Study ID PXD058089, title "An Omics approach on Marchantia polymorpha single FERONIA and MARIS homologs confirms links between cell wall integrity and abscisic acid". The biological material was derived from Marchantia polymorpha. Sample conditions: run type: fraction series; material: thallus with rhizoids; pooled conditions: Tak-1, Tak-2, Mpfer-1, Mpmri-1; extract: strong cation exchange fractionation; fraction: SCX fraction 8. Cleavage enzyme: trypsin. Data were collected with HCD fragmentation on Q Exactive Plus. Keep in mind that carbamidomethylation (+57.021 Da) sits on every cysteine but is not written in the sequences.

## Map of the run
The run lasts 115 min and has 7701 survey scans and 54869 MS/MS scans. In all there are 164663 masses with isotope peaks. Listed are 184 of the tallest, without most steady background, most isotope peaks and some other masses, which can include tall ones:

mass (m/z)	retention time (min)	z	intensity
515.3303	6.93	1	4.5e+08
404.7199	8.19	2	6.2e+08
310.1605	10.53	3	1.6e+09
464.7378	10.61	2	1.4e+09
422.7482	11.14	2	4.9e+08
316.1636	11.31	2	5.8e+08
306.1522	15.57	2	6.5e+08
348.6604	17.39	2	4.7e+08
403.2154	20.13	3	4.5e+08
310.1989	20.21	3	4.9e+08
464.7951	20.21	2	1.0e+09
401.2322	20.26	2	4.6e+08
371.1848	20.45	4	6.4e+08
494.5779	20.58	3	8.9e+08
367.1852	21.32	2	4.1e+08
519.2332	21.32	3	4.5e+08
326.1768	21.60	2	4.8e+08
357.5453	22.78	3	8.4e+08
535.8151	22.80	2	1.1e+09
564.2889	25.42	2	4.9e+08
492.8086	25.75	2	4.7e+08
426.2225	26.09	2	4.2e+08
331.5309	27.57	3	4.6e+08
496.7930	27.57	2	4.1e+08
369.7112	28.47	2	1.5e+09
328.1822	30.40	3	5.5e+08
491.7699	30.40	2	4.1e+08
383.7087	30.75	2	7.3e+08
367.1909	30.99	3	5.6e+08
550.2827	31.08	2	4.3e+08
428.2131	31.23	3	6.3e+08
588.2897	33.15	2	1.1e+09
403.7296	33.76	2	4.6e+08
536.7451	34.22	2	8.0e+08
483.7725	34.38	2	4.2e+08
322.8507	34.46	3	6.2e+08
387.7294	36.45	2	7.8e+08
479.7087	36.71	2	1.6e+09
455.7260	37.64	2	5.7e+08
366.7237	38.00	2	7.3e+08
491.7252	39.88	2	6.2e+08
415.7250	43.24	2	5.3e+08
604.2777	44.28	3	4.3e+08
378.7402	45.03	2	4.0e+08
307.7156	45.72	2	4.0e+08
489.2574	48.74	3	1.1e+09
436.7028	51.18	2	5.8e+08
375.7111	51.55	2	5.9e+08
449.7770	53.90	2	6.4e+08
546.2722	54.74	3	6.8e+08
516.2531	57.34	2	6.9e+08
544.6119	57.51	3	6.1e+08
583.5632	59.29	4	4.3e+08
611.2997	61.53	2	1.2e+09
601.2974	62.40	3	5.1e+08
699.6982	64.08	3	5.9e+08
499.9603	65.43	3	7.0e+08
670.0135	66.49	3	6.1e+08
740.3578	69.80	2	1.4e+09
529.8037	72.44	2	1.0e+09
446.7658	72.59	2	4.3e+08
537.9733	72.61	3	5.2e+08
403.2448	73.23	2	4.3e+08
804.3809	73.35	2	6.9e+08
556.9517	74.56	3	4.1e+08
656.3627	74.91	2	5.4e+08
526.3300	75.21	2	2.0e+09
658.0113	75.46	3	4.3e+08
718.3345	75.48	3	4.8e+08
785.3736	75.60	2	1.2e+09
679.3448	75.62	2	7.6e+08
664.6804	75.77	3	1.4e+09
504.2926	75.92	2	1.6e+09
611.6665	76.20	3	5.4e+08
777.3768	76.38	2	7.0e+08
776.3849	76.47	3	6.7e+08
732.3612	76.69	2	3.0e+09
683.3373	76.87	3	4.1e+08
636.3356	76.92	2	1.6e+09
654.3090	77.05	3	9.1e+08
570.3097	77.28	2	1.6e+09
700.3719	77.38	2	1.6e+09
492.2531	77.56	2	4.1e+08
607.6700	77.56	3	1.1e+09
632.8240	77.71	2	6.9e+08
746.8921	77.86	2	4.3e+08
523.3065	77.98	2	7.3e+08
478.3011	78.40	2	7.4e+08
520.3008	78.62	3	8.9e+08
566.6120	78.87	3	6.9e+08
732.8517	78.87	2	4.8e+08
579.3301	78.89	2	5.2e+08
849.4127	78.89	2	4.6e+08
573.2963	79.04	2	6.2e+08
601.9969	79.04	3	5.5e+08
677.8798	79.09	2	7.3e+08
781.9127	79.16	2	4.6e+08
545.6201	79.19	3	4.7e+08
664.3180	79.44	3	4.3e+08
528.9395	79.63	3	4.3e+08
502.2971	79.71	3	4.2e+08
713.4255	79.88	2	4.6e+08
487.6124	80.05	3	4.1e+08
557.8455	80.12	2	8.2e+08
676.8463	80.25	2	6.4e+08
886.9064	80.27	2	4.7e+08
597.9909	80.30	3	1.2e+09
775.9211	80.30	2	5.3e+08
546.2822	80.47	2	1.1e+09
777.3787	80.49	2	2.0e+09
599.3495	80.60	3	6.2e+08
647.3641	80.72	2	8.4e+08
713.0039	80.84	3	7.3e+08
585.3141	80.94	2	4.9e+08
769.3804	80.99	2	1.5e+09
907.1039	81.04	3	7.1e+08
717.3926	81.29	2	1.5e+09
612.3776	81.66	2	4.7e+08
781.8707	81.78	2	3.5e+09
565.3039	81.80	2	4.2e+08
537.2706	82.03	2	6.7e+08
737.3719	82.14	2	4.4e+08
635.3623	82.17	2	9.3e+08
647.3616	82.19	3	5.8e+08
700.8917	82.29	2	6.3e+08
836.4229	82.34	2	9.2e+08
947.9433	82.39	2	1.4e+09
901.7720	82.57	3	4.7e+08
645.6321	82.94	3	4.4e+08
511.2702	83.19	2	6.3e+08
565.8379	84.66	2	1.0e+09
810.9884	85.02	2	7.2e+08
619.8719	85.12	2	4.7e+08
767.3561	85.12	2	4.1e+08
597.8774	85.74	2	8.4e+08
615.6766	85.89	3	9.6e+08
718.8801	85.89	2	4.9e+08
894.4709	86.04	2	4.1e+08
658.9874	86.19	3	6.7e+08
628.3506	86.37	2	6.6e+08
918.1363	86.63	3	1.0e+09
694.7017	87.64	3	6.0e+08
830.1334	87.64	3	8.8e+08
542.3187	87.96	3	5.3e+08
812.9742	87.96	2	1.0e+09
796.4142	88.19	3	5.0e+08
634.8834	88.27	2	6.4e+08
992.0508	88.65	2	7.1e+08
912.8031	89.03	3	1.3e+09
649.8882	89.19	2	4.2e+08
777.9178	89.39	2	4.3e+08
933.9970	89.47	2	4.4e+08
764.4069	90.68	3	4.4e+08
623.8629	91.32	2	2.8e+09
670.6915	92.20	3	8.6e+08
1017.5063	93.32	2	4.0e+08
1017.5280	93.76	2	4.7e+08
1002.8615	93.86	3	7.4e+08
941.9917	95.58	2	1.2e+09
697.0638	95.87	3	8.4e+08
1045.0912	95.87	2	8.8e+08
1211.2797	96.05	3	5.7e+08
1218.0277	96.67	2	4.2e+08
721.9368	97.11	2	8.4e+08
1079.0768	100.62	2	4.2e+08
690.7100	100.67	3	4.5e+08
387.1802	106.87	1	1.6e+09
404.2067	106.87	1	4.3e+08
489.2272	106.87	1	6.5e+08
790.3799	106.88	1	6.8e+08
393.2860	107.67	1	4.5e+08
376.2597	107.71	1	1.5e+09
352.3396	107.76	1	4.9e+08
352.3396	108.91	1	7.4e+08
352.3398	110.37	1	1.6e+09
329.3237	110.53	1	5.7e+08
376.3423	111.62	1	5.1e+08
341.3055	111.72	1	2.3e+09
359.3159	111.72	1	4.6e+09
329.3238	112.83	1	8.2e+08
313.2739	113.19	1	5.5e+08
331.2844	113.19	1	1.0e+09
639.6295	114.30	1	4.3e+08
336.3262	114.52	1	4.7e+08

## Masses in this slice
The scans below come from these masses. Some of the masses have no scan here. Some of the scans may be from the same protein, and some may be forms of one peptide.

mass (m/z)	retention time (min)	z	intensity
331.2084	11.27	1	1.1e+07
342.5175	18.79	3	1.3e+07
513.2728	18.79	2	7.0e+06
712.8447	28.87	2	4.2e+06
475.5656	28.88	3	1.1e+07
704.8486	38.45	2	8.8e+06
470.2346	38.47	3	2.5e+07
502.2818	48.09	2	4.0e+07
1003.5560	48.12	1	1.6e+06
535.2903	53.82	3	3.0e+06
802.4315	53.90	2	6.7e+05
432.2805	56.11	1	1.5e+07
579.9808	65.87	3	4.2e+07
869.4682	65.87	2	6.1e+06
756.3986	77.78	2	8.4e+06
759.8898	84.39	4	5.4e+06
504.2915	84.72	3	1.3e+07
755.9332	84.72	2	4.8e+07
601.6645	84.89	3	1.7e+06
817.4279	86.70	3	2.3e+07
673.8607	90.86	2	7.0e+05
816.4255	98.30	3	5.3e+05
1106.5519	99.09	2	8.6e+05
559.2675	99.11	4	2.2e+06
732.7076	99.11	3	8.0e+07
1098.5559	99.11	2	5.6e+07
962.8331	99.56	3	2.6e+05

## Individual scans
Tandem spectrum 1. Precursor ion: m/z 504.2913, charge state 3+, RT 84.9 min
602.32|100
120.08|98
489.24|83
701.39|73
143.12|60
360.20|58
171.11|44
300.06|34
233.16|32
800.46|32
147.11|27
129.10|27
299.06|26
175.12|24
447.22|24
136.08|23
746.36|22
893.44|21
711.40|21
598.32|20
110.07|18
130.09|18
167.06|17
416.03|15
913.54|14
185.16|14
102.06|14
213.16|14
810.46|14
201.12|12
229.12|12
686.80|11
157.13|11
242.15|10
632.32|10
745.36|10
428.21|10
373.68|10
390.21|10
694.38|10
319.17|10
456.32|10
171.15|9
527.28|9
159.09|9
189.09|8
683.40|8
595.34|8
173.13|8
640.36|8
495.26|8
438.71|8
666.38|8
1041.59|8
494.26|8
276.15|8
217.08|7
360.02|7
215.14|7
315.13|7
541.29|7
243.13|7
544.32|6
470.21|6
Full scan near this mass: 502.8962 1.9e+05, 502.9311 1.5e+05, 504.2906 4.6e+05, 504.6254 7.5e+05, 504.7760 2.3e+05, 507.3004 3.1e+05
Annotated peaks: 175.12 is y1 | 360.20 is y3 | 489.24 is y4 | 602.32 is y5 | 701.39 is y6 | 800.46 is y7 | 913.54 is y8 | 1041.59 is y10 | 171.11 is b2 | 527.28 is b6 | 598.32 is b7 | 711.40 is b8 | 810.46 is b9 | 143.12 is a2 | 185.16 is int. VL-CO | 213.16 is int. VL | 215.14 is int. LE-CO | 242.15 is int. GAL | 243.13 is int. LE | 315.13 is int. EGQ | 428.21 is int. LEGQ | 102.06 is immonium E
Top candidate: AVLGEGALVVLEGQR [firm, 99%]
From: DUF1731 domain-containing protein (AXG93_786s1230, A0A176WIY7)

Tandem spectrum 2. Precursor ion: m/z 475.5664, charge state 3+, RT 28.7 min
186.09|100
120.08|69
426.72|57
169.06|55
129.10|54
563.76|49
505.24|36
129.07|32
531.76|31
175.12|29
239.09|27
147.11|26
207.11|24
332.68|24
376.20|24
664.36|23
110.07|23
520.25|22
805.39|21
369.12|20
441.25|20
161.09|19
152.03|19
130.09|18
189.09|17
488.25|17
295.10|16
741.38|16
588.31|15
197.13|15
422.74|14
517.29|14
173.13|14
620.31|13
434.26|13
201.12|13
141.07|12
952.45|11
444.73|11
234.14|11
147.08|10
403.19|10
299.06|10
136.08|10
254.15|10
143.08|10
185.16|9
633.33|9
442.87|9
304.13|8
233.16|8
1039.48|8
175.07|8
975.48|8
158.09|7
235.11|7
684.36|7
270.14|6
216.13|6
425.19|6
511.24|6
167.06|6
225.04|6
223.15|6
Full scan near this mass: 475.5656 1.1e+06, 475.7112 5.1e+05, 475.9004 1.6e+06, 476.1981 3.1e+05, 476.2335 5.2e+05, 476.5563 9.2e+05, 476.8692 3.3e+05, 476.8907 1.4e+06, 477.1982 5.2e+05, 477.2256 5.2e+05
Annotated peaks: 147.11 is y1 | 505.24 is y5 | 633.33 is y6 | 805.39 is y8 | 403.19 is y8²⁺ | 952.45 is y9 | 1039.48 is y10 | 520.25 is y10²⁺ | 563.76 is y11²⁺ | 186.09 is b2 | 620.31 is b6 | 129.10 is y1-H2O | 130.09 is y1-NH3 | 441.25 is y5-CH4SO | 684.36 is y7-CH4SO | 975.48 is y10-CH4SO | 488.25 is y10-CH4SO²⁺ | 511.24 is y10-H2O²⁺ | 531.76 is y11-CH4SO²⁺ | 169.06 is b2-NH3 | 158.09 is a2 | 120.08 is immonium F
Top candidate: GQISSFGDKPGGM(ox)K [firm, 99%]
From: Elongation factor G, chloroplastic (AXG93_4577s1040, A0A176W5Y1)

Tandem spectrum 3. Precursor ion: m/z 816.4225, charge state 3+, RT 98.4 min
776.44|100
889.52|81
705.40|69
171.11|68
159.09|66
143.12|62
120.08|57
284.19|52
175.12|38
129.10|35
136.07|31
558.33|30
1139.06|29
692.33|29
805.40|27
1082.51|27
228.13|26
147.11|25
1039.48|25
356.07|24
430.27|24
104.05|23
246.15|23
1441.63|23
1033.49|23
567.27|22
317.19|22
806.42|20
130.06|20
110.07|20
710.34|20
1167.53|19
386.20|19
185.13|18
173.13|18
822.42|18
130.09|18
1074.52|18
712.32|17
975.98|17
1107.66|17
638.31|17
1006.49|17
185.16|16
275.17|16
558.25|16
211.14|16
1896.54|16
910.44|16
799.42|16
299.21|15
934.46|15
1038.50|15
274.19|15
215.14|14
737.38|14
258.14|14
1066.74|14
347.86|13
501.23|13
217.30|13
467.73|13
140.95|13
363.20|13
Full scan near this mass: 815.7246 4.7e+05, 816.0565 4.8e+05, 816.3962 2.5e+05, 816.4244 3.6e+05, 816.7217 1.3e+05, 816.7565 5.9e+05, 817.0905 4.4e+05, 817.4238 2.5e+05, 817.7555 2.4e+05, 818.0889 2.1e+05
Annotated peaks: 175.12 is y1 | 246.15 is y2 | 317.19 is y3 | 430.27 is y4 | 558.33 is y5 | 705.40 is y6 | 776.44 is y7 | 889.52 is y8 | 1139.06 is y21²⁺ | 171.11 is b2 | 284.19 is b3 | 805.40 is b8 | 143.12 is a2 | 185.13 is int. LA | 110.07 is immonium H | 120.08 is immonium F | 136.07 is immonium Y
Top candidate: AVLVDGSYHEVDSSVLAFQLAAR [firm, 99%]
From: Elongation factor G, chloroplastic (AXG93_4577s1040, A0A176W5Y1)
Probable co-eluting peptide: HLTDGPALEASWEESLAAYEQK (3+), giving 147.11 is y1 | 275.17 is y2 | 567.27 is y4 | 638.31 is y5 | 692.33 is b7 | 934.46 is b9 | 1038.50 is y9

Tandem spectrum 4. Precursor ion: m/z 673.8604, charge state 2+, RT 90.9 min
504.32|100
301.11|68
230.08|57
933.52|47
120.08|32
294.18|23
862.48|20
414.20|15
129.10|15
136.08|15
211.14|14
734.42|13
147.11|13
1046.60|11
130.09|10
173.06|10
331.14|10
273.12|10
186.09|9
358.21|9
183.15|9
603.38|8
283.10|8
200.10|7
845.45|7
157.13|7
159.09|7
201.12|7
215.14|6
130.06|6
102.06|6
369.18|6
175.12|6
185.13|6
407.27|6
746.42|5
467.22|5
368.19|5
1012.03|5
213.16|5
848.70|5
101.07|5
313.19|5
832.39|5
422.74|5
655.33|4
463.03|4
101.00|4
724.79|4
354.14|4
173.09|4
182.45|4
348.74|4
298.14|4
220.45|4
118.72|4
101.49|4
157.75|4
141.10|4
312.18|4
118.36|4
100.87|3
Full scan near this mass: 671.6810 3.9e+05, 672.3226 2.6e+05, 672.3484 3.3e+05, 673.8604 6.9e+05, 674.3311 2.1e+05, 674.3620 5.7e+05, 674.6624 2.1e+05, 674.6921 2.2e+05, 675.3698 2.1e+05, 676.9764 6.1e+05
Annotated peaks: 147.11 is y1 | 294.18 is y2 | 407.27 is y3 | 504.32 is y4 | 603.38 is y5 | 734.42 is y6 | 862.48 is y7 | 933.52 is y8 | 1046.60 is y9 | 173.06 is b2 | 230.08 is b3 | 301.11 is b4 | 414.20 is b5 | 129.10 is y1-H2O | 130.09 is y1-NH3 | 845.45 is y7-NH3 | 283.10 is b4-H2O | 467.22 is b6-H2O | 273.12 is a4 | 157.13 is int. AL-CO | 183.15 is int. PL-CO | 185.13 is int. AL | 186.09 is int. GGA | 200.10 is int. AQ | 211.14 is int. PL | 313.19 is int. LAQ | 331.14 is int. AQM | 358.21 is int. PLF | 101.07 is immonium Q | 120.08 is immonium F
Top candidate: DGGALAQMVPLFK [firm, 99%]
From: DUF1731 domain-containing protein (AXG93_786s1230, A0A176WIY7)

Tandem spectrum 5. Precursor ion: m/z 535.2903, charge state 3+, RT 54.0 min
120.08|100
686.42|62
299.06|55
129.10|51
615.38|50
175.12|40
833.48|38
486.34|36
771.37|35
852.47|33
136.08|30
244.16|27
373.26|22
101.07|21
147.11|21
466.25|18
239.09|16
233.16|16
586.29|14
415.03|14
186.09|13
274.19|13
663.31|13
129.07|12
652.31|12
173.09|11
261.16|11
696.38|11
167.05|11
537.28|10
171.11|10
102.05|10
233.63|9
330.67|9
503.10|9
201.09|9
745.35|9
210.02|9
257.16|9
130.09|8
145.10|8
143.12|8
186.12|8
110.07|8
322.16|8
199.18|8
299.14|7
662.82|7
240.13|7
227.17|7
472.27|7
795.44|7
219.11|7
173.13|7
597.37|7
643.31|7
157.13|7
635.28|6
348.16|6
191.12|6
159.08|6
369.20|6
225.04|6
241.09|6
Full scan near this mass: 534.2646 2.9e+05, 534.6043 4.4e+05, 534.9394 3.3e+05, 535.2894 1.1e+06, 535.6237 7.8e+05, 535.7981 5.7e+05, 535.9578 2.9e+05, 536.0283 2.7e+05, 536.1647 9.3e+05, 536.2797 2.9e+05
Annotated peaks: 175.12 is y1 | 274.19 is y2 | 373.26 is y3 | 486.34 is y4 | 615.38 is y5 | 686.42 is y6 | 833.48 is y7 | 257.16 is b2 | 586.29 is b6 | 643.31 is b7 | 322.16 is b7²⁺ | 771.37 is b8 | 597.37 is y5-H2O | 472.27 is y8-H2O²⁺ | 240.13 is b2-NH3 | 120.08 is b2-H2O²⁺ | 173.09 is int. AE-CO | 186.09 is int. GQ | 191.12 is int. FA-CO | 201.09 is int. AE | 219.11 is int. FA | 348.16 is int. FAE | 101.07 is immonium Q | 102.05 is immonium E
Top candidate: KQSGGQGQFAEIVVR [firm, 99%]
From: Elongation factor G, chloroplastic (AXG93_4577s1040, A0A176W5Y1)

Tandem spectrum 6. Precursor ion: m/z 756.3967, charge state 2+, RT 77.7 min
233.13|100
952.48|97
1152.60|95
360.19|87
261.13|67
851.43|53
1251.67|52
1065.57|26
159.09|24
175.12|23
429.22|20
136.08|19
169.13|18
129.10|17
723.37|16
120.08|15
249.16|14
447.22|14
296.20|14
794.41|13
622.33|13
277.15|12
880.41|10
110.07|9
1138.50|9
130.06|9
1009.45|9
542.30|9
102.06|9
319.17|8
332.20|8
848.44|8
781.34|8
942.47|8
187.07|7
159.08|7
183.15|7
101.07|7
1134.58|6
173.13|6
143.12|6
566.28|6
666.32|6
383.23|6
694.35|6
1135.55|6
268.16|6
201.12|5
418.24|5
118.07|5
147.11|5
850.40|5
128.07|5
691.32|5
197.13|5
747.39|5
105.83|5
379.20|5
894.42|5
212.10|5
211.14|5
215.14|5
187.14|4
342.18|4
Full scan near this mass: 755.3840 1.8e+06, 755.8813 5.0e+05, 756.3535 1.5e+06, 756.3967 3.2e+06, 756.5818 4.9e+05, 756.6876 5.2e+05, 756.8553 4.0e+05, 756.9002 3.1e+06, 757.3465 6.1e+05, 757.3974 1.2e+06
Annotated peaks: 175.12 is y1 | 319.17 is y3 | 418.24 is y4 | 622.33 is y6 | 723.37 is y7 | 794.41 is y8 | 851.43 is y9 | 952.48 is y10 | 1065.57 is y11 | 1152.60 is y12 | 1251.67 is y13 | 261.13 is b2 | 360.19 is b3 | 447.22 is b4 | 1134.58 is y12-H2O | 197.13 is b2-CH4SO | 296.20 is b3-CH4SO | 342.18 is b3-H2O | 383.23 is b4-CH4SO | 429.22 is b4-H2O | 542.30 is b5-H2O | 233.13 is a2 | 332.20 is a3 | 747.39 is precursor-H2O²⁺ | 159.08 is int. TG | 173.13 is int. SI-CO | 187.14 is int. IT-CO | 201.12 is int. SI | 215.14 is int. IT | 120.08 is immonium F
Top candidate: M(ox)IVSITGATGFVGSR [firm, 99%]
From: DUF1731 domain-containing protein (AXG93_786s1230, A0A176WIY7)

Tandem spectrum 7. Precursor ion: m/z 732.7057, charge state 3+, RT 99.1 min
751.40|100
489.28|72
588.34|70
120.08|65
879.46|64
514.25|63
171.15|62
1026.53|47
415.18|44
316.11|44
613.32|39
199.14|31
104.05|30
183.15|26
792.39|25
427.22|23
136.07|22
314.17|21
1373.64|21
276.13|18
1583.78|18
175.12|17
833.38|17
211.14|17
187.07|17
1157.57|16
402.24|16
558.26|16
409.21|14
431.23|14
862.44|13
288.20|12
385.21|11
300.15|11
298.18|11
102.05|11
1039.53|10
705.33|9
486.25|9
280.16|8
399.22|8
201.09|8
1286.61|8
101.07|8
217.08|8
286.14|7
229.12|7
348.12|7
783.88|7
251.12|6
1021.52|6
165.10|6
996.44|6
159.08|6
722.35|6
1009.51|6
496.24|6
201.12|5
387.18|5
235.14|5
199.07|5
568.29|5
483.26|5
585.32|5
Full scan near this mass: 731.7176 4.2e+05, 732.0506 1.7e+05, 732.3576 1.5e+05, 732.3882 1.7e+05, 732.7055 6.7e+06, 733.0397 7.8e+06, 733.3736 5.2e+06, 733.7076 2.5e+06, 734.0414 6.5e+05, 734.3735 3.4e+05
Annotated peaks: 175.12 is y1 | 288.20 is y2 | 402.24 is y3 | 489.28 is y4 | 588.34 is y5 | 751.40 is y6 | 879.46 is y7 | 1026.53 is y8 | 1157.57 is y9 | 1286.61 is y10 | 1373.64 is y11 | 1583.78 is y13 | 792.39 is y13²⁺ | 199.14 is b2 | 314.17 is b3 | 385.21 is b4 | 514.25 is b5 | 613.32 is b6 | 1039.53 is b10 | 862.44 is y7-NH3 | 431.23 is y7-H2O²⁺ | 1009.51 is y8-NH3 | 783.88 is y13-NH3²⁺ | 496.24 is b5-H2O | 1021.52 is b10-H2O | 171.15 is a2 | 486.25 is a5 | 585.32 is a6 | 159.08 is int. DA-CO | 183.15 is int. PL-CO | 187.07 is int. DA | 199.07 is int. SE-H2O | 201.09 is int. AE | 201.12 is int. LS | 211.14 is int. PL | 217.08 is int. SE | 229.12 is int. EV | 276.13 is int. FQ | 280.16 is int. PLS-H2O | 286.14 is int. VDA | 298.18 is int. PLS | 300.15 is int. AEV | 316.11 is int. DAE | 348.12 is int. SEM | 415.18 is int. VDAE | 427.22 is int. PLSE | 558.26 is int. PLSEM | 705.33 is int. PLSEMF | 101.07 is immonium Q | 102.05 is immonium E | 104.05 is immonium M | 120.08 is immonium F | 136.07 is immonium Y
Top candidate: VVDAEVPLSEMFQYVSNLR [firm, 99%]
From: Elongation factor G, chloroplastic (AXG93_4577s1040, A0A176W5Y1)

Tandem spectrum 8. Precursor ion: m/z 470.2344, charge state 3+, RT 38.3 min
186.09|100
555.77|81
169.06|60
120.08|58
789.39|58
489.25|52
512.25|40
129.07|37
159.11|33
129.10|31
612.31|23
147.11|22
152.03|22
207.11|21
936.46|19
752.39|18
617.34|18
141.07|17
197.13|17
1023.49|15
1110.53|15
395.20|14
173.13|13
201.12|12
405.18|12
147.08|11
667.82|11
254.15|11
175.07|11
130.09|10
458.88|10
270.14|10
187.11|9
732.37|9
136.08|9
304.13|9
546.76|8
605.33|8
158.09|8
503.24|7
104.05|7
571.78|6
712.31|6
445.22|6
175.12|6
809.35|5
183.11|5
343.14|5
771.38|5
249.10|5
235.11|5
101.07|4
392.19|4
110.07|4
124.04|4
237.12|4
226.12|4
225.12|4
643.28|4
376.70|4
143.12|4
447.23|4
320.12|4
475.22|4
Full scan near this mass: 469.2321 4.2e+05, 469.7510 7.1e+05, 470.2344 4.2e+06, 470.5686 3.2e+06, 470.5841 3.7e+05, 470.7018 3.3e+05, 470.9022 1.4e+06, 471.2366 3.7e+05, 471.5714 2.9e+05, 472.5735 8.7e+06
Against scan 2, this peptide measures about 16.00 Da lighter. Recurring here: that scan's b2 and y1. Shifted by that mass, divided by the ion's charge: that scan's y5 to 489.25, y6 to 617.34, y8 to 789.39, y8²⁺ to 395.20, y9 to 936.46.
Annotated peaks: 147.11 is y1 | 392.19 is y4 | 489.25 is y5 | 617.34 is y6 | 732.37 is y7 | 789.39 is y8 | 395.20 is y8²⁺ | 936.46 is y9 | 1023.49 is y10 | 512.25 is y10²⁺ | 1110.53 is y11 | 555.77 is y11²⁺ | 612.31 is y12²⁺ | 186.09 is b2 | 129.10 is y1-H2O | 130.09 is y1-NH3 | 771.38 is y8-H2O | 503.24 is y10-H2O²⁺ | 546.76 is y11-H2O²⁺ | 667.82 is y13-NH3²⁺ | 169.06 is b2-NH3 | 158.09 is a2 | 147.08 is int. SS-CO | 173.13 is int. IS-CO | 175.07 is int. SS | 183.11 is int. IS-H2O | 201.12 is int. IS | 207.11 is int. SF-CO | 235.11 is int. SF | 320.12 is int. FGD | 343.14 is int. PGGM | 101.07 is immonium Q | 104.05 is immonium M | 120.08 is immonium F
Top candidate: GQISSFGDKPGGMK [firm, 99%]
From: Elongation factor G, chloroplastic (AXG93_4577s1040, A0A176W5Y1)

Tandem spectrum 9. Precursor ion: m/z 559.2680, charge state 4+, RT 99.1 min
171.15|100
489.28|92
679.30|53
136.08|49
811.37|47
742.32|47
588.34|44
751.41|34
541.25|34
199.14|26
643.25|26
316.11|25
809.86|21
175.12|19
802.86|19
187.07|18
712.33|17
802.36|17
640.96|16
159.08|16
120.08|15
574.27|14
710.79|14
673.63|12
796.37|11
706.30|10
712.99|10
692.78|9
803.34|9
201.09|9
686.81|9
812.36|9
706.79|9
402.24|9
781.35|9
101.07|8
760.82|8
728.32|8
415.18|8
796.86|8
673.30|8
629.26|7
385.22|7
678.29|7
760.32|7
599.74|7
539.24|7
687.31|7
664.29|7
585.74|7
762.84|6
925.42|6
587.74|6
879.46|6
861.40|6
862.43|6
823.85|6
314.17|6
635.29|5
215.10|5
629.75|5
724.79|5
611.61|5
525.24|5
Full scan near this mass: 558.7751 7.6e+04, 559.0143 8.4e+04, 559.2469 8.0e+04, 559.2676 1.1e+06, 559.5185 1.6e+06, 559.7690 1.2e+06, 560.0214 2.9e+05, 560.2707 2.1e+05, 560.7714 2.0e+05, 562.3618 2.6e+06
Compared with scan 7, this peptide measures about 37.95 Da heavier. Recurring here: scan 7's b2, b3, y1, y3, y4, y5, y6 and y7. Shifted by that mass, divided by the ion's charge: scan 7's y13²⁺ to 811.37.
Annotated peaks: 175.12 is y1 | 402.24 is y3 | 489.28 is y4 | 588.34 is y5 | 751.41 is y6 | 879.46 is y7 | 706.30 is y11²⁺ | 762.84 is y12²⁺ | 811.37 is y13²⁺ | 925.42 is y15²⁺ | 199.14 is b2 | 314.17 is b3 | 385.22 is y3-NH3 | 862.43 is y7-NH3 | 802.36 is y13-H2O²⁺ | 171.15 is a2 | 159.08 is int. DA-CO | 187.07 is int. DA | 201.09 is int. AE | 215.10 is int. VD | 316.11 is int. DAE | 415.18 is int. VDAE | 101.07 is immonium Q | 120.08 is immonium F | 136.08 is immonium Y | 802.86 is y13-H2O²⁺ 13C
Top candidate: VVDAEVPLSEMFQYVSNLR, carrying a calcium ion in place of two protons (+37.947 Da) at an undetermined site [good, 90%]
From: Elongation factor G, chloroplastic (AXG93_4577s1040, A0A176W5Y1)

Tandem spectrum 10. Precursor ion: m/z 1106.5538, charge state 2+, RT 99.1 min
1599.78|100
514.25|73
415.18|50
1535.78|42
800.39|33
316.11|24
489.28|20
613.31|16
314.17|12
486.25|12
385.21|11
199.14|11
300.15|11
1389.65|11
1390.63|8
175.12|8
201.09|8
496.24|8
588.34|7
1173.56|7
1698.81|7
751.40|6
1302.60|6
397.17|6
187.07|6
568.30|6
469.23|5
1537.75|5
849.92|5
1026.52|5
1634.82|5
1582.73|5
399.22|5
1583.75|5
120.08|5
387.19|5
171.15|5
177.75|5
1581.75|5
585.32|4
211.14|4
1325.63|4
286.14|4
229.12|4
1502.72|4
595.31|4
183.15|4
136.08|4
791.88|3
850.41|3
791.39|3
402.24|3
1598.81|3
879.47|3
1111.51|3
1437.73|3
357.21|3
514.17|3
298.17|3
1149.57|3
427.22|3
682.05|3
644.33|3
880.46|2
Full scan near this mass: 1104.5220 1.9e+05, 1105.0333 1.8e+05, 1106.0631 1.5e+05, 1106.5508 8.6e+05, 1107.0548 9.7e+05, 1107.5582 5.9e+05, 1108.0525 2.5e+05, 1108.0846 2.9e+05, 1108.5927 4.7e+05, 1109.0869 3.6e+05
Against scan 7, this peptide measures about 16.00 Da heavier. The peaks in common include that scan's b6, y1, y3, y4, y5, y6, y7 and y8. Shifted by that mass, divided by the ion's charge: that scan's y9 to 1173.56, y10 to 1302.60, y11 to 1389.65, y13 to 1599.78, y13²⁺ to 800.39.
Annotated peaks: 175.12 is y1 | 402.24 is y3 | 489.28 is y4 | 588.34 is y5 | 751.40 is y6 | 879.47 is y7 | 1026.52 is y8 | 1173.56 is y9 | 1302.60 is y10 | 1389.65 is y11 | 1502.72 is y12 | 1599.78 is y13 | 800.39 is y13²⁺ | 849.92 is y14²⁺ | 199.14 is b2 | 314.17 is b3 | 385.21 is b4 | 514.25 is b5 | 613.31 is b6 | 1325.63 is y11-CH4SO | 1535.78 is y13-CH4SO | 1581.75 is y13-H2O | 791.39 is y13-H2O²⁺ | 791.88 is y13-NH3²⁺ | 496.24 is b5-H2O | 595.31 is b6-H2O | 171.15 is a2 | 357.21 is a4 | 486.25 is a5 | 585.32 is a6 | 183.15 is int. PL-CO | 187.07 is int. DA | 201.09 is int. AE | 211.14 is int. PL | 229.12 is int. EV | 286.14 is int. VDA | 298.17 is int. PLS | 300.15 is int. AEV | 316.11 is int. DAE | 415.18 is int. VDAE | 427.22 is int. PLSE | 120.08 is immonium F | 136.08 is immonium Y
Top candidate: VVDAEVPLSEM(ox)FQYVSNLR [firm, 99%]
From: Elongation factor G, chloroplastic (AXG93_4577s1040, A0A176W5Y1)

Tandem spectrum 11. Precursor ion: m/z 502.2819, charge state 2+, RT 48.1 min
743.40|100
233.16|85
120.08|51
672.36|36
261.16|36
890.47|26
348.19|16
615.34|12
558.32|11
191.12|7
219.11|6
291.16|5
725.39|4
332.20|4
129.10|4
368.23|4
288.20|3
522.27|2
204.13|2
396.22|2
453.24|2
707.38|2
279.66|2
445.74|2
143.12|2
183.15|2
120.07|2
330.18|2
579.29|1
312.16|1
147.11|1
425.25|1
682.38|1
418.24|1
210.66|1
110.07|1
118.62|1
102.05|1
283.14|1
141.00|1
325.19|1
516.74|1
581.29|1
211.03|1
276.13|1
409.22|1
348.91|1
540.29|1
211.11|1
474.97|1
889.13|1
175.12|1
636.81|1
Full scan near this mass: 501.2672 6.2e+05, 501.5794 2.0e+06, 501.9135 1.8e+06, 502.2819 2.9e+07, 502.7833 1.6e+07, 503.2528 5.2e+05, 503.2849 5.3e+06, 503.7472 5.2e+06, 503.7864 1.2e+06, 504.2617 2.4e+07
Annotated peaks: 147.11 is y1 | 204.13 is y2 | 291.16 is y3 | 348.19 is y4 | 558.32 is y6 | 279.66 is y6²⁺ | 615.34 is y7 | 672.36 is y8 | 743.40 is y9 | 890.47 is y10 | 445.74 is y10²⁺ | 261.16 is b2 | 332.20 is b3 | 129.10 is y1-H2O | 330.18 is y4-H2O | 725.39 is y9-H2O | 233.16 is a2 | 191.12 is int. FA-CO | 219.11 is int. FA | 276.13 is int. FAG | 283.14 is int. AGGP | 325.19 is int. GGPI | 120.08 is immonium F
Top candidate: IFAGGPIGSGK [firm, 99%]
From: DUF1731 domain-containing protein (AXG93_786s1230, A0A176WIY7)

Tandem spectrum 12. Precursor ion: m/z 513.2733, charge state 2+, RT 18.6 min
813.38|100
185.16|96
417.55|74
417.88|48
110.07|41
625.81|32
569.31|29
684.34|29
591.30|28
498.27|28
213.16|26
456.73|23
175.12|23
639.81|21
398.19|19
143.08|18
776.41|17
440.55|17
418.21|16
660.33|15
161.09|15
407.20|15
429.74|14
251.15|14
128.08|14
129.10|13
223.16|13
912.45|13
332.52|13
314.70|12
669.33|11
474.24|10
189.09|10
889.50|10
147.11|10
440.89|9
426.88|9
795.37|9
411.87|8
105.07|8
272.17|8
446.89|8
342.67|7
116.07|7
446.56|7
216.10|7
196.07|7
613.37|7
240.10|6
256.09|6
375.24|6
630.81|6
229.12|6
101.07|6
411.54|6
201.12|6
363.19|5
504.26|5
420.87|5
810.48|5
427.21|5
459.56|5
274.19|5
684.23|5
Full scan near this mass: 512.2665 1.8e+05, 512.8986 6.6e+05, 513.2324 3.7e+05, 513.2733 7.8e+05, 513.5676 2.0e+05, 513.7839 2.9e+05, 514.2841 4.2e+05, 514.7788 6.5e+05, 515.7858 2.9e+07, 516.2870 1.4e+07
Annotated peaks: 175.12 is y1 | 274.19 is y2 | 375.24 is y3 | 569.31 is y5 | 684.34 is y6 | 342.67 is y6²⁺ | 813.38 is y7 | 407.20 is y7²⁺ | 912.45 is y8 | 456.73 is y8²⁺ | 213.16 is b2 | 795.37 is y7-H2O | 398.19 is y7-H2O²⁺ | 185.16 is a2 | 504.26 is precursor-H2O²⁺ | 201.12 is int. TV | 229.12 is int. VE | 110.07 is immonium H
Top candidate: LVEDGHTVR [firm, 99%]
From: DUF1731 domain-containing protein (AXG93_786s1230, A0A176WIY7)

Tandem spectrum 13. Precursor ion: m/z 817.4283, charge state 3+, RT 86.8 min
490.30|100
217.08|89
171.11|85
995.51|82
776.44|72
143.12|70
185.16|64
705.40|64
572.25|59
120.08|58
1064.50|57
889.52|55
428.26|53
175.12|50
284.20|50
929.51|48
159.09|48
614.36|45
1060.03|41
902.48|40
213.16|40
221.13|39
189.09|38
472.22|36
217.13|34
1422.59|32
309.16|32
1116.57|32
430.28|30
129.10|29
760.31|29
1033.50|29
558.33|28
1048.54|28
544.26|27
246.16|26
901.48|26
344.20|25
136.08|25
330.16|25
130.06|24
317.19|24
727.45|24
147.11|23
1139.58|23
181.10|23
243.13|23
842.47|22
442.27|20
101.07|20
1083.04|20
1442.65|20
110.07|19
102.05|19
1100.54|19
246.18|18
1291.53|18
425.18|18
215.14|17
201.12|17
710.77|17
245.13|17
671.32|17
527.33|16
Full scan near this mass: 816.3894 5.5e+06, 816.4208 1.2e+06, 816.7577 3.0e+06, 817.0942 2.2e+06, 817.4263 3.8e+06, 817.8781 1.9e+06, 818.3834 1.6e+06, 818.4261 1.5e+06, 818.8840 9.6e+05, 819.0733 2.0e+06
Annotated peaks: 175.12 is y1 | 246.16 is y2 | 317.19 is y3 | 430.28 is y4 | 558.33 is y5 | 705.40 is y6 | 776.44 is y7 | 889.52 is y8 | 171.11 is b2 | 284.20 is b3 | 143.12 is a2 | 101.07 is immonium Q | 102.05 is immonium E | 110.07 is immonium H | 120.08 is immonium F | 136.08 is immonium Y
Top candidate: AVLVDGSYHEVDSSVLAFQLAAR at M+3 [good, 90%]
From: Elongation factor G, chloroplastic (AXG93_4577s1040, A0A176W5Y1)

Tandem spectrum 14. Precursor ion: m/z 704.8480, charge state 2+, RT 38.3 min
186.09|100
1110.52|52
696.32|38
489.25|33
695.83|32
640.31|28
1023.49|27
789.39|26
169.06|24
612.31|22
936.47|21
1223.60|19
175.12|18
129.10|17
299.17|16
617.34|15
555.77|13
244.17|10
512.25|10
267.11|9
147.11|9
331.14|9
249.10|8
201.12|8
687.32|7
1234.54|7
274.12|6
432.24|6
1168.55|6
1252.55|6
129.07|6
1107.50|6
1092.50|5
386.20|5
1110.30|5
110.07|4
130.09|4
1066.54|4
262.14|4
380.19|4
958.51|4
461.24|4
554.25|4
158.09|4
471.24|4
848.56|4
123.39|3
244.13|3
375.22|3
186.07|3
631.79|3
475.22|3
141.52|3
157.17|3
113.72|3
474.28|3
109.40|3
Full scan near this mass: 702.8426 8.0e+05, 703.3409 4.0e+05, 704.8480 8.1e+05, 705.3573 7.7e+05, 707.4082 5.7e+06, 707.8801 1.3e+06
The same neutral mass as scan 8, at another charge and at about the same time. Shared peaks include that scan's y6, y8, y9, y10, y10²⁺, y11, y11²⁺ and y12²⁺.
Annotated peaks: 147.11 is y1 | 489.25 is y5 | 617.34 is y6 | 789.39 is y8 | 936.47 is y9 | 1023.49 is y10 | 512.25 is y10²⁺ | 1110.52 is y11 | 555.77 is y11²⁺ | 1223.60 is y12 | 612.31 is y12²⁺ | 186.09 is b2 | 299.17 is b3 | 386.20 is b4 | 631.79 is b13²⁺ | 129.10 is y1-H2O | 130.09 is y1-NH3 | 1092.50 is y11-H2O | 169.06 is b2-NH3 | 158.09 is a2 | 201.12 is int. IS | 244.13 is int. DK
Top candidate: GQISSFGDKPGGMK [firm, 99%]
From: Elongation factor G, chloroplastic (AXG93_4577s1040, A0A176W5Y1)

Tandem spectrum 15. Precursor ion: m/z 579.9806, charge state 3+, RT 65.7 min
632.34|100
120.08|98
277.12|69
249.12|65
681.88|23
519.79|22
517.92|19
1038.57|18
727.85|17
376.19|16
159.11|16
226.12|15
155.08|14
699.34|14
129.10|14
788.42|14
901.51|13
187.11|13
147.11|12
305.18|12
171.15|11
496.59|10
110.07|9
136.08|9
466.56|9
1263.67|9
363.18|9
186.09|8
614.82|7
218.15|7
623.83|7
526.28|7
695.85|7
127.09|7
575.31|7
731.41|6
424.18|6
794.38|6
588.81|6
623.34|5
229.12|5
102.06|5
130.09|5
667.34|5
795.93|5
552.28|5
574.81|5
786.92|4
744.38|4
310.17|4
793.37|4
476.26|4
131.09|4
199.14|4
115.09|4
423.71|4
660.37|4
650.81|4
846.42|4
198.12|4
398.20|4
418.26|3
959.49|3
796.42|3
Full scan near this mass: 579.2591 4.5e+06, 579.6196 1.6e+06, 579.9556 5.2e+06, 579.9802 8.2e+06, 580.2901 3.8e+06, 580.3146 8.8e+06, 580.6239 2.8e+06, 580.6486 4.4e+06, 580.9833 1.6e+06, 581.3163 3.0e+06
Annotated peaks: 147.11 is y1 | 218.15 is y2 | 305.18 is y3 | 418.26 is y4 | 660.37 is y6 | 788.42 is y7 | 901.51 is y8 | 1038.57 is y9 | 519.79 is y9²⁺ | 1263.67 is y11 | 632.34 is y11²⁺ | 681.88 is y12²⁺ | 731.41 is y13²⁺ | 795.93 is y14²⁺ | 277.12 is b2 | 376.19 is b3 | 796.42 is b14²⁺ | 129.10 is y1-H2O | 130.09 is y1-NH3 | 574.81 is y10-H2O²⁺ | 575.31 is y10-NH3²⁺ | 623.34 is y11-H2O²⁺ | 623.83 is y11-NH3²⁺ | 786.92 is y14-H2O²⁺ | 249.12 is a2 | 171.15 is int. VV-CO | 198.12 is int. PQ-CO | 199.14 is int. VV | 226.12 is int. PQ | 229.12 is int. EV | 363.18 is int. PQH | 476.26 is int. PQHI | 102.06 is immonium E | 110.07 is immonium H | 120.08 is immonium F
Top candidate: FEVVPQHIQNQISAK [firm, 99%]
From: Elongation factor G, chloroplastic (AXG93_4577s1040, A0A176W5Y1)

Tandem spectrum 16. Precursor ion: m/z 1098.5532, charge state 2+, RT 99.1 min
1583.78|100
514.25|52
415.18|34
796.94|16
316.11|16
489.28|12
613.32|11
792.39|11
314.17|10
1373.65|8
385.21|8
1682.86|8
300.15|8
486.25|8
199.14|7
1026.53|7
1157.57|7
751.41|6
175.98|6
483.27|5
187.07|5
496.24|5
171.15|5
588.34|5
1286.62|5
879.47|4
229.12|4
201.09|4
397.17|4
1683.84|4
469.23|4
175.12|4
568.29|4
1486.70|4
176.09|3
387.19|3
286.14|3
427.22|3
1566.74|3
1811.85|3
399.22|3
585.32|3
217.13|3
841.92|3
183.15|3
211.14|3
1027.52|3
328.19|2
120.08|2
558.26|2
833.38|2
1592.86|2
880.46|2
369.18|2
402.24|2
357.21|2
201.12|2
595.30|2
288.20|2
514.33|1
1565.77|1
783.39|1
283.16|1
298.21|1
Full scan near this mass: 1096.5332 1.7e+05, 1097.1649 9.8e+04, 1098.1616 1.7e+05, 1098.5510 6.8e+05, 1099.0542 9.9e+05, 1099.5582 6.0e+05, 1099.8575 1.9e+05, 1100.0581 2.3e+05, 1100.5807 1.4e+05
The same neutral mass as scan 7, at another charge and at about the same time. Recurring here: that scan's y6, y7, y8, y9, y10, y11, y13 and y13²⁺.
Annotated peaks: 175.12 is y1 | 288.20 is y2 | 402.24 is y3 | 489.28 is y4 | 588.34 is y5 | 751.41 is y6 | 879.47 is y7 | 1026.53 is y8 | 1157.57 is y9 | 1286.62 is y10 | 1373.65 is y11 | 1583.78 is y13 | 792.39 is y13²⁺ | 1682.86 is y14 | 841.92 is y14²⁺ | 199.14 is b2 | 314.17 is b3 | 385.21 is b4 | 514.25 is b5 | 613.32 is b6 | 1565.77 is y13-H2O | 1566.74 is y13-NH3 | 783.39 is y13-H2O²⁺ | 496.24 is b5-H2O | 595.30 is b6-H2O | 171.15 is a2 | 357.21 is a4 | 486.25 is a5 | 585.32 is a6 | 183.15 is int. PL-CO | 187.07 is int. DA | 201.09 is int. AE | 201.12 is int. LS | 211.14 is int. PL | 229.12 is int. EV | 286.14 is int. VDA | 300.15 is int. AEV | 316.11 is int. DAE | 415.18 is int. VDAE | 427.22 is int. PLSE | 558.26 is int. PLSEM | 120.08 is immonium F
Top candidate: VVDAEVPLSEMFQYVSNLR [firm, 99%]
From: Elongation factor G, chloroplastic (AXG93_4577s1040, A0A176W5Y1)

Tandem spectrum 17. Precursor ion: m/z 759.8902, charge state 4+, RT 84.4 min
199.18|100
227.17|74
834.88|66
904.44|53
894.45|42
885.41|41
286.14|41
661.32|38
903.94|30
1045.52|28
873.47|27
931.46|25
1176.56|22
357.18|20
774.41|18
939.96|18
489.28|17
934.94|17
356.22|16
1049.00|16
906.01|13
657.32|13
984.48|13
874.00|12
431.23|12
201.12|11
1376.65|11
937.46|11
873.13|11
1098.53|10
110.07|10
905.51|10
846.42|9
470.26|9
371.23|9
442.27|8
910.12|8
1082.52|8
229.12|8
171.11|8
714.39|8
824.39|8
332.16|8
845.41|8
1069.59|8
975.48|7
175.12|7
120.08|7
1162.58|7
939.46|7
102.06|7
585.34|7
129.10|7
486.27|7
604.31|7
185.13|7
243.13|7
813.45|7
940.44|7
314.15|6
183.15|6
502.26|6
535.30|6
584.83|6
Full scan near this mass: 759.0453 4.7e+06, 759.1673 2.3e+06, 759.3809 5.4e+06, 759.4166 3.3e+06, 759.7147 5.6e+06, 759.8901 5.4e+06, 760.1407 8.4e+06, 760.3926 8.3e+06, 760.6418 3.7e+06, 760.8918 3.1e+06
Annotated peaks: 175.12 is y1 | 489.28 is y4 | 604.31 is y5 | 661.32 is y6 | 774.41 is y7 | 1045.52 is y10 | 1176.56 is y11 | 657.32 is y12²⁺ | 834.88 is y15²⁺ | 885.41 is y16²⁺ | 934.94 is y17²⁺ | 984.48 is y18²⁺ | 1049.00 is y19²⁺ | 1098.53 is y20²⁺ | 1162.58 is y21²⁺ | 824.39 is y22³⁺ | 894.45 is y24³⁺ | 937.46 is y25³⁺ | 227.17 is b2 | 356.22 is b3 | 1069.59 is b9 | 535.30 is b9²⁺ | 584.83 is b10²⁺ | 199.18 is a2 | 171.11 is int. IG | 201.12 is int. VT | 229.12 is int. VE | 243.13 is int. LE | 286.14 is int. IGD | 486.27 is int. PIM(ox)K | 585.34 is int. PIM(ox)KV | 714.39 is int. PIM(ox)KVE | 102.06 is immonium E | 110.07 is immonium H
Top candidate: LLEPIM(ox)KVEVVTPEEHMGDVIGDLNSR [firm, 99%]
From: Elongation factor G, chloroplastic (AXG93_4577s1040, A0A176W5Y1)

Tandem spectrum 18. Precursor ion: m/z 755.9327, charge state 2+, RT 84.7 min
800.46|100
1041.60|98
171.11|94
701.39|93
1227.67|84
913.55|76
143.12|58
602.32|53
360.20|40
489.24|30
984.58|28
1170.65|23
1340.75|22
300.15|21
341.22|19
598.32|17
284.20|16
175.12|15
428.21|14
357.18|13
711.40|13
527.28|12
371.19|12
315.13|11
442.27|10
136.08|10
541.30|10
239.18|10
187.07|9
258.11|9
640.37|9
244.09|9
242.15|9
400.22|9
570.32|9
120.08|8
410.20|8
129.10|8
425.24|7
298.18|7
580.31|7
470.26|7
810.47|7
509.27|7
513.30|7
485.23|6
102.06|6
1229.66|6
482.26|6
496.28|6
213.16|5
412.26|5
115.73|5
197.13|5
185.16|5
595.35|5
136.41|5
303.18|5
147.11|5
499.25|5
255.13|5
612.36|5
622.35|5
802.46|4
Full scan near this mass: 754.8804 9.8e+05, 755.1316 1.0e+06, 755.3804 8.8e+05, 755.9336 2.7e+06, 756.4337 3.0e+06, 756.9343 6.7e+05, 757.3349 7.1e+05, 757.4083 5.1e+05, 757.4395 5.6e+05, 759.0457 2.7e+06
Same neutral mass as scan 1, at another charge and at about the same time. Recurring here: that scan's y1, y3, y4, y5, y6, y7, y8 and y10.
Annotated peaks: 175.12 is y1 | 303.18 is y2 | 360.20 is y3 | 489.24 is y4 | 602.32 is y5 | 701.39 is y6 | 800.46 is y7 | 913.55 is y8 | 984.58 is y9 | 1041.60 is y10 | 1170.65 is y11 | 1227.67 is y12 | 1340.75 is y13 | 171.11 is b2 | 284.20 is b3 | 341.22 is b4 | 470.26 is b5 | 527.28 is b6 | 598.32 is b7 | 711.40 is b8 | 810.47 is b9 | 509.27 is b6-H2O | 580.31 is b7-H2O | 143.12 is a2 | 442.27 is a5 | 570.32 is a7 | 185.16 is int. VL-CO | 187.07 is int. GE | 213.16 is int. VL | 242.15 is int. GAL | 244.09 is int. GEG | 258.11 is int. EGA | 300.15 is int. LGE | 315.13 is int. EGQ | 357.18 is int. LGEG | 371.19 is int. EGAL | 428.21 is int. LEGQ | 102.06 is immonium E
Top candidate: AVLGEGALVVLEGQR [firm, 99%]
From: DUF1731 domain-containing protein (AXG93_786s1230, A0A176WIY7)

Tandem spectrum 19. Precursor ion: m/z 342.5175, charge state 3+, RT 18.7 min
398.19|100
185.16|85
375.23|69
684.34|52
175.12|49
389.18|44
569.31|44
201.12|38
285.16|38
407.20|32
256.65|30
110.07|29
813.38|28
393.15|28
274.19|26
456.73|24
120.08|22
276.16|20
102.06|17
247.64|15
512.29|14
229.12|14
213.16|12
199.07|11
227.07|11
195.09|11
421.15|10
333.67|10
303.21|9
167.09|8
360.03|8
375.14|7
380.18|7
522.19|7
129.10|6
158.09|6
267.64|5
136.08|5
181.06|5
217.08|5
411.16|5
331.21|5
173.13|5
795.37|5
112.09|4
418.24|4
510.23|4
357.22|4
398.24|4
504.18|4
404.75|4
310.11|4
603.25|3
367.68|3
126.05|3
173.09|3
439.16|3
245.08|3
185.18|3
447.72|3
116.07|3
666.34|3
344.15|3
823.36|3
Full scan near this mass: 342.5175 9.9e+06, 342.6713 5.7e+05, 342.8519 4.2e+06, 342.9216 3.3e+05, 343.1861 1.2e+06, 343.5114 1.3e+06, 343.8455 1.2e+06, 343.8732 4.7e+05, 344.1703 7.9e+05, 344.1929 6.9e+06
The same neutral mass as scan 12, at another charge and at about the same time. The peaks in common include that scan's y1, y2, y3, y5, y6, y7, y7²⁺ and y8²⁺.
Annotated peaks: 175.12 is y1 | 274.19 is y2 | 375.23 is y3 | 512.29 is y4 | 256.65 is y4²⁺ | 569.31 is y5 | 285.16 is y5²⁺ | 684.34 is y6 | 813.38 is y7 | 407.20 is y7²⁺ | 456.73 is y8²⁺ | 213.16 is b2 | 158.09 is y1-NH3 | 357.22 is y3-H2O | 247.64 is y4-H2O²⁺ | 276.16 is y5-H2O²⁺ | 666.34 is y6-H2O | 333.67 is y6-H2O²⁺ | 795.37 is y7-H2O | 398.19 is y7-H2O²⁺ | 447.72 is y8-H2O²⁺ | 185.16 is a2 | 167.09 is int. GH-CO | 173.13 is int. TV-CO | 195.09 is int. GH | 201.12 is int. TV | 217.08 is int. ED-CO | 227.07 is int. ED-H2O | 229.12 is int. VE | 245.08 is int. ED | 310.11 is int. DGH | 344.15 is int. VED | 411.16 is int. DGHT | 439.16 is int. EDGH | 102.06 is immonium E | 110.07 is immonium H | 112.09 is immonium R-NH3
Top candidate: LVEDGHTVR [firm, 99%]
From: DUF1731 domain-containing protein (AXG93_786s1230, A0A176WIY7)

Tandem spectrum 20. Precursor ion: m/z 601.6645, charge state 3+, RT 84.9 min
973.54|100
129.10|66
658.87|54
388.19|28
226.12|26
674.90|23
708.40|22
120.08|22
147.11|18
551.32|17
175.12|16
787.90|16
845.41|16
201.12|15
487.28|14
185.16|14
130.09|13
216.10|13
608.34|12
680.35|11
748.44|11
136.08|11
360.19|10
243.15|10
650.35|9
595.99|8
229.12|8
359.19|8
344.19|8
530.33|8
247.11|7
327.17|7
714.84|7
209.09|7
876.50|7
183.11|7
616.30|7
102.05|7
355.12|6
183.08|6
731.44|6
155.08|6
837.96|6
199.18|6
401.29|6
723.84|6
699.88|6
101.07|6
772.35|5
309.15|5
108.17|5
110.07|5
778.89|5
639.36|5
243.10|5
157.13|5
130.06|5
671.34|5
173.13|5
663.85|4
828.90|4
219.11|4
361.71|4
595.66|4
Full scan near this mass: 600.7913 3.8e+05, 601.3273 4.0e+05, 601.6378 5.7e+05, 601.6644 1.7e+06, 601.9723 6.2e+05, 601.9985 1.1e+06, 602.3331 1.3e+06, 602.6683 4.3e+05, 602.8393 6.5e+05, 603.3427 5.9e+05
Annotated peaks: -
Top candidate: none found

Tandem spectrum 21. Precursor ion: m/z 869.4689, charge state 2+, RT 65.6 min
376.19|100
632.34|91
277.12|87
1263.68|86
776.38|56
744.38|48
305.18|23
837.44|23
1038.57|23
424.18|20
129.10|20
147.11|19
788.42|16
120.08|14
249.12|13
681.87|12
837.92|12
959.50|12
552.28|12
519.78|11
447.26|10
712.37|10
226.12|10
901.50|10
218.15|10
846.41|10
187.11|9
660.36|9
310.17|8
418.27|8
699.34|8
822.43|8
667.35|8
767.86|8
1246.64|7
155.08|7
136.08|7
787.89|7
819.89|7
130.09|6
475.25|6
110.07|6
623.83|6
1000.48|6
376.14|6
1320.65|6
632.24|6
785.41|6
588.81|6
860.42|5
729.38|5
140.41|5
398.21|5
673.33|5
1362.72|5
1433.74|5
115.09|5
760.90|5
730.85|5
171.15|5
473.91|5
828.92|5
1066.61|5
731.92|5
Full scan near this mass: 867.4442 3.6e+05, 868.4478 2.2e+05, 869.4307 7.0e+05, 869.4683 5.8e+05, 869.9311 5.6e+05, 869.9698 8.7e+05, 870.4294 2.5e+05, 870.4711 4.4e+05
Same neutral mass as scan 15, in a different charge state and at about the same time. Shared peaks include scan 15's y6, y7, y8, y9, y9²⁺, y11, y11²⁺ and y12²⁺.
Annotated peaks: 147.11 is y1 | 218.15 is y2 | 305.18 is y3 | 418.27 is y4 | 660.36 is y6 | 788.42 is y7 | 901.50 is y8 | 1038.57 is y9 | 519.78 is y9²⁺ | 1263.68 is y11 | 632.34 is y11²⁺ | 681.87 is y12²⁺ | 277.12 is b2 | 376.19 is b3 | 475.25 is b4 | 837.44 is b7 | 1320.65 is b11 | 1433.74 is b12 | 760.90 is b13²⁺ | 129.10 is y1-H2O | 130.09 is y1-NH3 | 1246.64 is y11-NH3 | 623.83 is y11-NH3²⁺ | 787.89 is b14-NH3²⁺ | 249.12 is a2 | 447.26 is a4 | 226.12 is int. PQ | 110.07 is immonium H | 120.08 is immonium F
Top candidate: FEVVPQHIQNQISAK [firm, 99%]
From: Elongation factor G, chloroplastic (AXG93_4577s1040, A0A176W5Y1)

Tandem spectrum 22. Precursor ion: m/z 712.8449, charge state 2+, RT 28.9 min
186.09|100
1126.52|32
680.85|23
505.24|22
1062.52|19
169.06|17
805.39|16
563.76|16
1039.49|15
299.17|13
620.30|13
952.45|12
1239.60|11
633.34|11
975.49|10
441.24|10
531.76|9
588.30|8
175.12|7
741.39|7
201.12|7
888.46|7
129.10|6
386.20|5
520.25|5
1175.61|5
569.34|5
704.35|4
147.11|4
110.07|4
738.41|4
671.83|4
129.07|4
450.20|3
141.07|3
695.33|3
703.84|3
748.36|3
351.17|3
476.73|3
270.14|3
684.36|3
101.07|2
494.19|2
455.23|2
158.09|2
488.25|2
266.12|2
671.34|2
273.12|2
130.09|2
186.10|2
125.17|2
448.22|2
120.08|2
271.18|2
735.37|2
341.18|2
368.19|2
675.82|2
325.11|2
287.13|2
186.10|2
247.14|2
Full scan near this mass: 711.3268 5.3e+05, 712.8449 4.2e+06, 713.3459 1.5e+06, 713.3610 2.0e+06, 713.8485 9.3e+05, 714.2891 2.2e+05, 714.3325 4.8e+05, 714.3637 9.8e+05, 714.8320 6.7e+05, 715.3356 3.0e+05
The same neutral mass as scan 2, in a different charge state and at about the same time. Shared peaks include that scan's y1, y5, y6, y8, y9, y10, y10²⁺ and y11²⁺.
Annotated peaks: 147.11 is y1 | 351.17 is y3 | 505.24 is y5 | 633.34 is y6 | 748.36 is y7 | 805.39 is y8 | 952.45 is y9 | 476.73 is y9²⁺ | 1039.49 is y10 | 520.25 is y10²⁺ | 1126.52 is y11 | 563.76 is y11²⁺ | 1239.60 is y12 | 186.09 is b2 | 299.17 is b3 | 386.20 is b4 | 620.30 is b6 | 129.10 is y1-H2O | 130.09 is y1-NH3 | 441.24 is y5-CH4SO | 569.34 is y6-CH4SO | 741.39 is y8-CH4SO | 975.49 is y10-CH4SO | 488.25 is y10-CH4SO²⁺ | 1062.52 is y11-CH4SO | 531.76 is y11-CH4SO²⁺ | 1175.61 is y12-CH4SO | 675.82 is y13-NH3²⁺ | 169.06 is b2-NH3 | 368.19 is b4-H2O | 455.23 is b5-H2O | 158.09 is a2 | 271.18 is a3 | 680.85 is precursor-CH4SO²⁺ | 703.84 is precursor-H2O²⁺ | 201.12 is int. IS | 341.18 is int. DKP | 448.22 is int. FGDK | 101.07 is immonium Q | 120.08 is immonium F | 704.35 is precursor-H2O²⁺ 13C
Top candidate: GQISSFGDKPGGM(ox)K [firm, 99%]
From: Elongation factor G, chloroplastic (AXG93_4577s1040, A0A176W5Y1)

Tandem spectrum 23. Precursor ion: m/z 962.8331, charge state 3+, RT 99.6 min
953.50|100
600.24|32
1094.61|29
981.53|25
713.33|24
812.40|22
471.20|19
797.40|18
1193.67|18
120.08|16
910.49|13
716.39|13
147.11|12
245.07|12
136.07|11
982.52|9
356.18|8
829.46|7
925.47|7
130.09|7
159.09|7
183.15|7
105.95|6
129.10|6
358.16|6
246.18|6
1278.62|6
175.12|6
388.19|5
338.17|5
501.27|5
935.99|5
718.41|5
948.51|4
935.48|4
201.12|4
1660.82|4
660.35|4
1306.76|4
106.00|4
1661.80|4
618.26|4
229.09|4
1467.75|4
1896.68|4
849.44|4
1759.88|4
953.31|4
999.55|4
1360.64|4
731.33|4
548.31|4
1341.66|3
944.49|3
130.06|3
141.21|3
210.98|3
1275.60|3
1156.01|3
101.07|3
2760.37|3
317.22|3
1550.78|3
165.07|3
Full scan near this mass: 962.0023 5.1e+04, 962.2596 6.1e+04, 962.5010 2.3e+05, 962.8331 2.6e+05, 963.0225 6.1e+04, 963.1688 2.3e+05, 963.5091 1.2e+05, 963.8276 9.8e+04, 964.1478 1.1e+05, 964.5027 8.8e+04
Annotated peaks: -
Top candidate: unknown

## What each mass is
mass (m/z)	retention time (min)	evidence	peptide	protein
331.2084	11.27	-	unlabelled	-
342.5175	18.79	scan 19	LVEDGHTVR	DUF1731 domain-containing protein (A0A176WIY7)
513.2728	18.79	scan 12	LVEDGHTVR	DUF1731 domain-containing protein (A0A176WIY7)
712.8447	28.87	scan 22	GQISSFGDKPGGM(ox)K	Elongation factor G, chloroplastic (A0A176W5Y1)
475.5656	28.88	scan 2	GQISSFGDKPGGM(ox)K	Elongation factor G, chloroplastic (A0A176W5Y1)
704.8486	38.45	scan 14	GQISSFGDKPGGMK	Elongation factor G, chloroplastic (A0A176W5Y1)
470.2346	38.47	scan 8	GQISSFGDKPGGMK	Elongation factor G, chloroplastic (A0A176W5Y1)
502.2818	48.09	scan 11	IFAGGPIGSGK	DUF1731 domain-containing protein (A0A176WIY7)
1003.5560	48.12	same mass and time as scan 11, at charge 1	IFAGGPIGSGK	DUF1731 domain-containing protein (A0A176WIY7)
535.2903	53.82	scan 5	KQSGGQGQFAEIVVR	Elongation factor G, chloroplastic (A0A176W5Y1)
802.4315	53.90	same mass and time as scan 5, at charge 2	KQSGGQGQFAEIVVR	Elongation factor G, chloroplastic (A0A176W5Y1)
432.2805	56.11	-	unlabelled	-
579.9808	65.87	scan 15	FEVVPQHIQNQISAK	Elongation factor G, chloroplastic (A0A176W5Y1)
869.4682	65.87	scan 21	FEVVPQHIQNQISAK	Elongation factor G, chloroplastic (A0A176W5Y1)
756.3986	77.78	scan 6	M(ox)IVSITGATGFVGSR	DUF1731 domain-containing protein (A0A176WIY7)
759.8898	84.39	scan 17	LLEPIM(ox)KVEVVTPEEHMGDVIGDLNSR	Elongation factor G, chloroplastic (A0A176W5Y1)
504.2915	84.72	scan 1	AVLGEGALVVLEGQR	DUF1731 domain-containing protein (A0A176WIY7)
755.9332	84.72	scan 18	AVLGEGALVVLEGQR	DUF1731 domain-containing protein (A0A176WIY7)
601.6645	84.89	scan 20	unlabelled	-
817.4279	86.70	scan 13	AVLVDGSYHEVDSSVLAFQLAAR at M+3	Elongation factor G, chloroplastic (A0A176W5Y1)
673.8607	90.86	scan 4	DGGALAQMVPLFK	DUF1731 domain-containing protein (A0A176WIY7)
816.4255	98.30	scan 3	AVLVDGSYHEVDSSVLAFQLAAR	Elongation factor G, chloroplastic (A0A176W5Y1)
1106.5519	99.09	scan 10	VVDAEVPLSEM(ox)FQYVSNLR	Elongation factor G, chloroplastic (A0A176W5Y1)
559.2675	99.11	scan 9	VVDAEVPLSEMFQYVSNLR and a calcium ion in place of two protons (+37.947 Da), position not fixed by the fragments	Elongation factor G, chloroplastic (A0A176W5Y1)
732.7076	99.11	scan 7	VVDAEVPLSEMFQYVSNLR	Elongation factor G, chloroplastic (A0A176W5Y1)
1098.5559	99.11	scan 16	VVDAEVPLSEMFQYVSNLR	Elongation factor G, chloroplastic (A0A176W5Y1)
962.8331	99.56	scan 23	unlabelled	-

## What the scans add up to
- Scans 1, 4, 6, 11, 12, 18 and 19: 5 peptides of DUF1731 domain-containing protein (AXG93_786s1230, A0A176WIY7). These scans cover residues 103-117, 122-130, 277-300 and 364-378 of its 405 residues.
- Scans 2, 3, 5, 7, 8, 9, 10, 13, 14, 15, 16, 17, 21 and 22: 6 peptides of Elongation factor G, chloroplastic (AXG93_4577s1040, A0A176W5Y1). These scans cover residues 591-605, 657-679, 693-719, 721-753 and 769-783 of its 790 residues.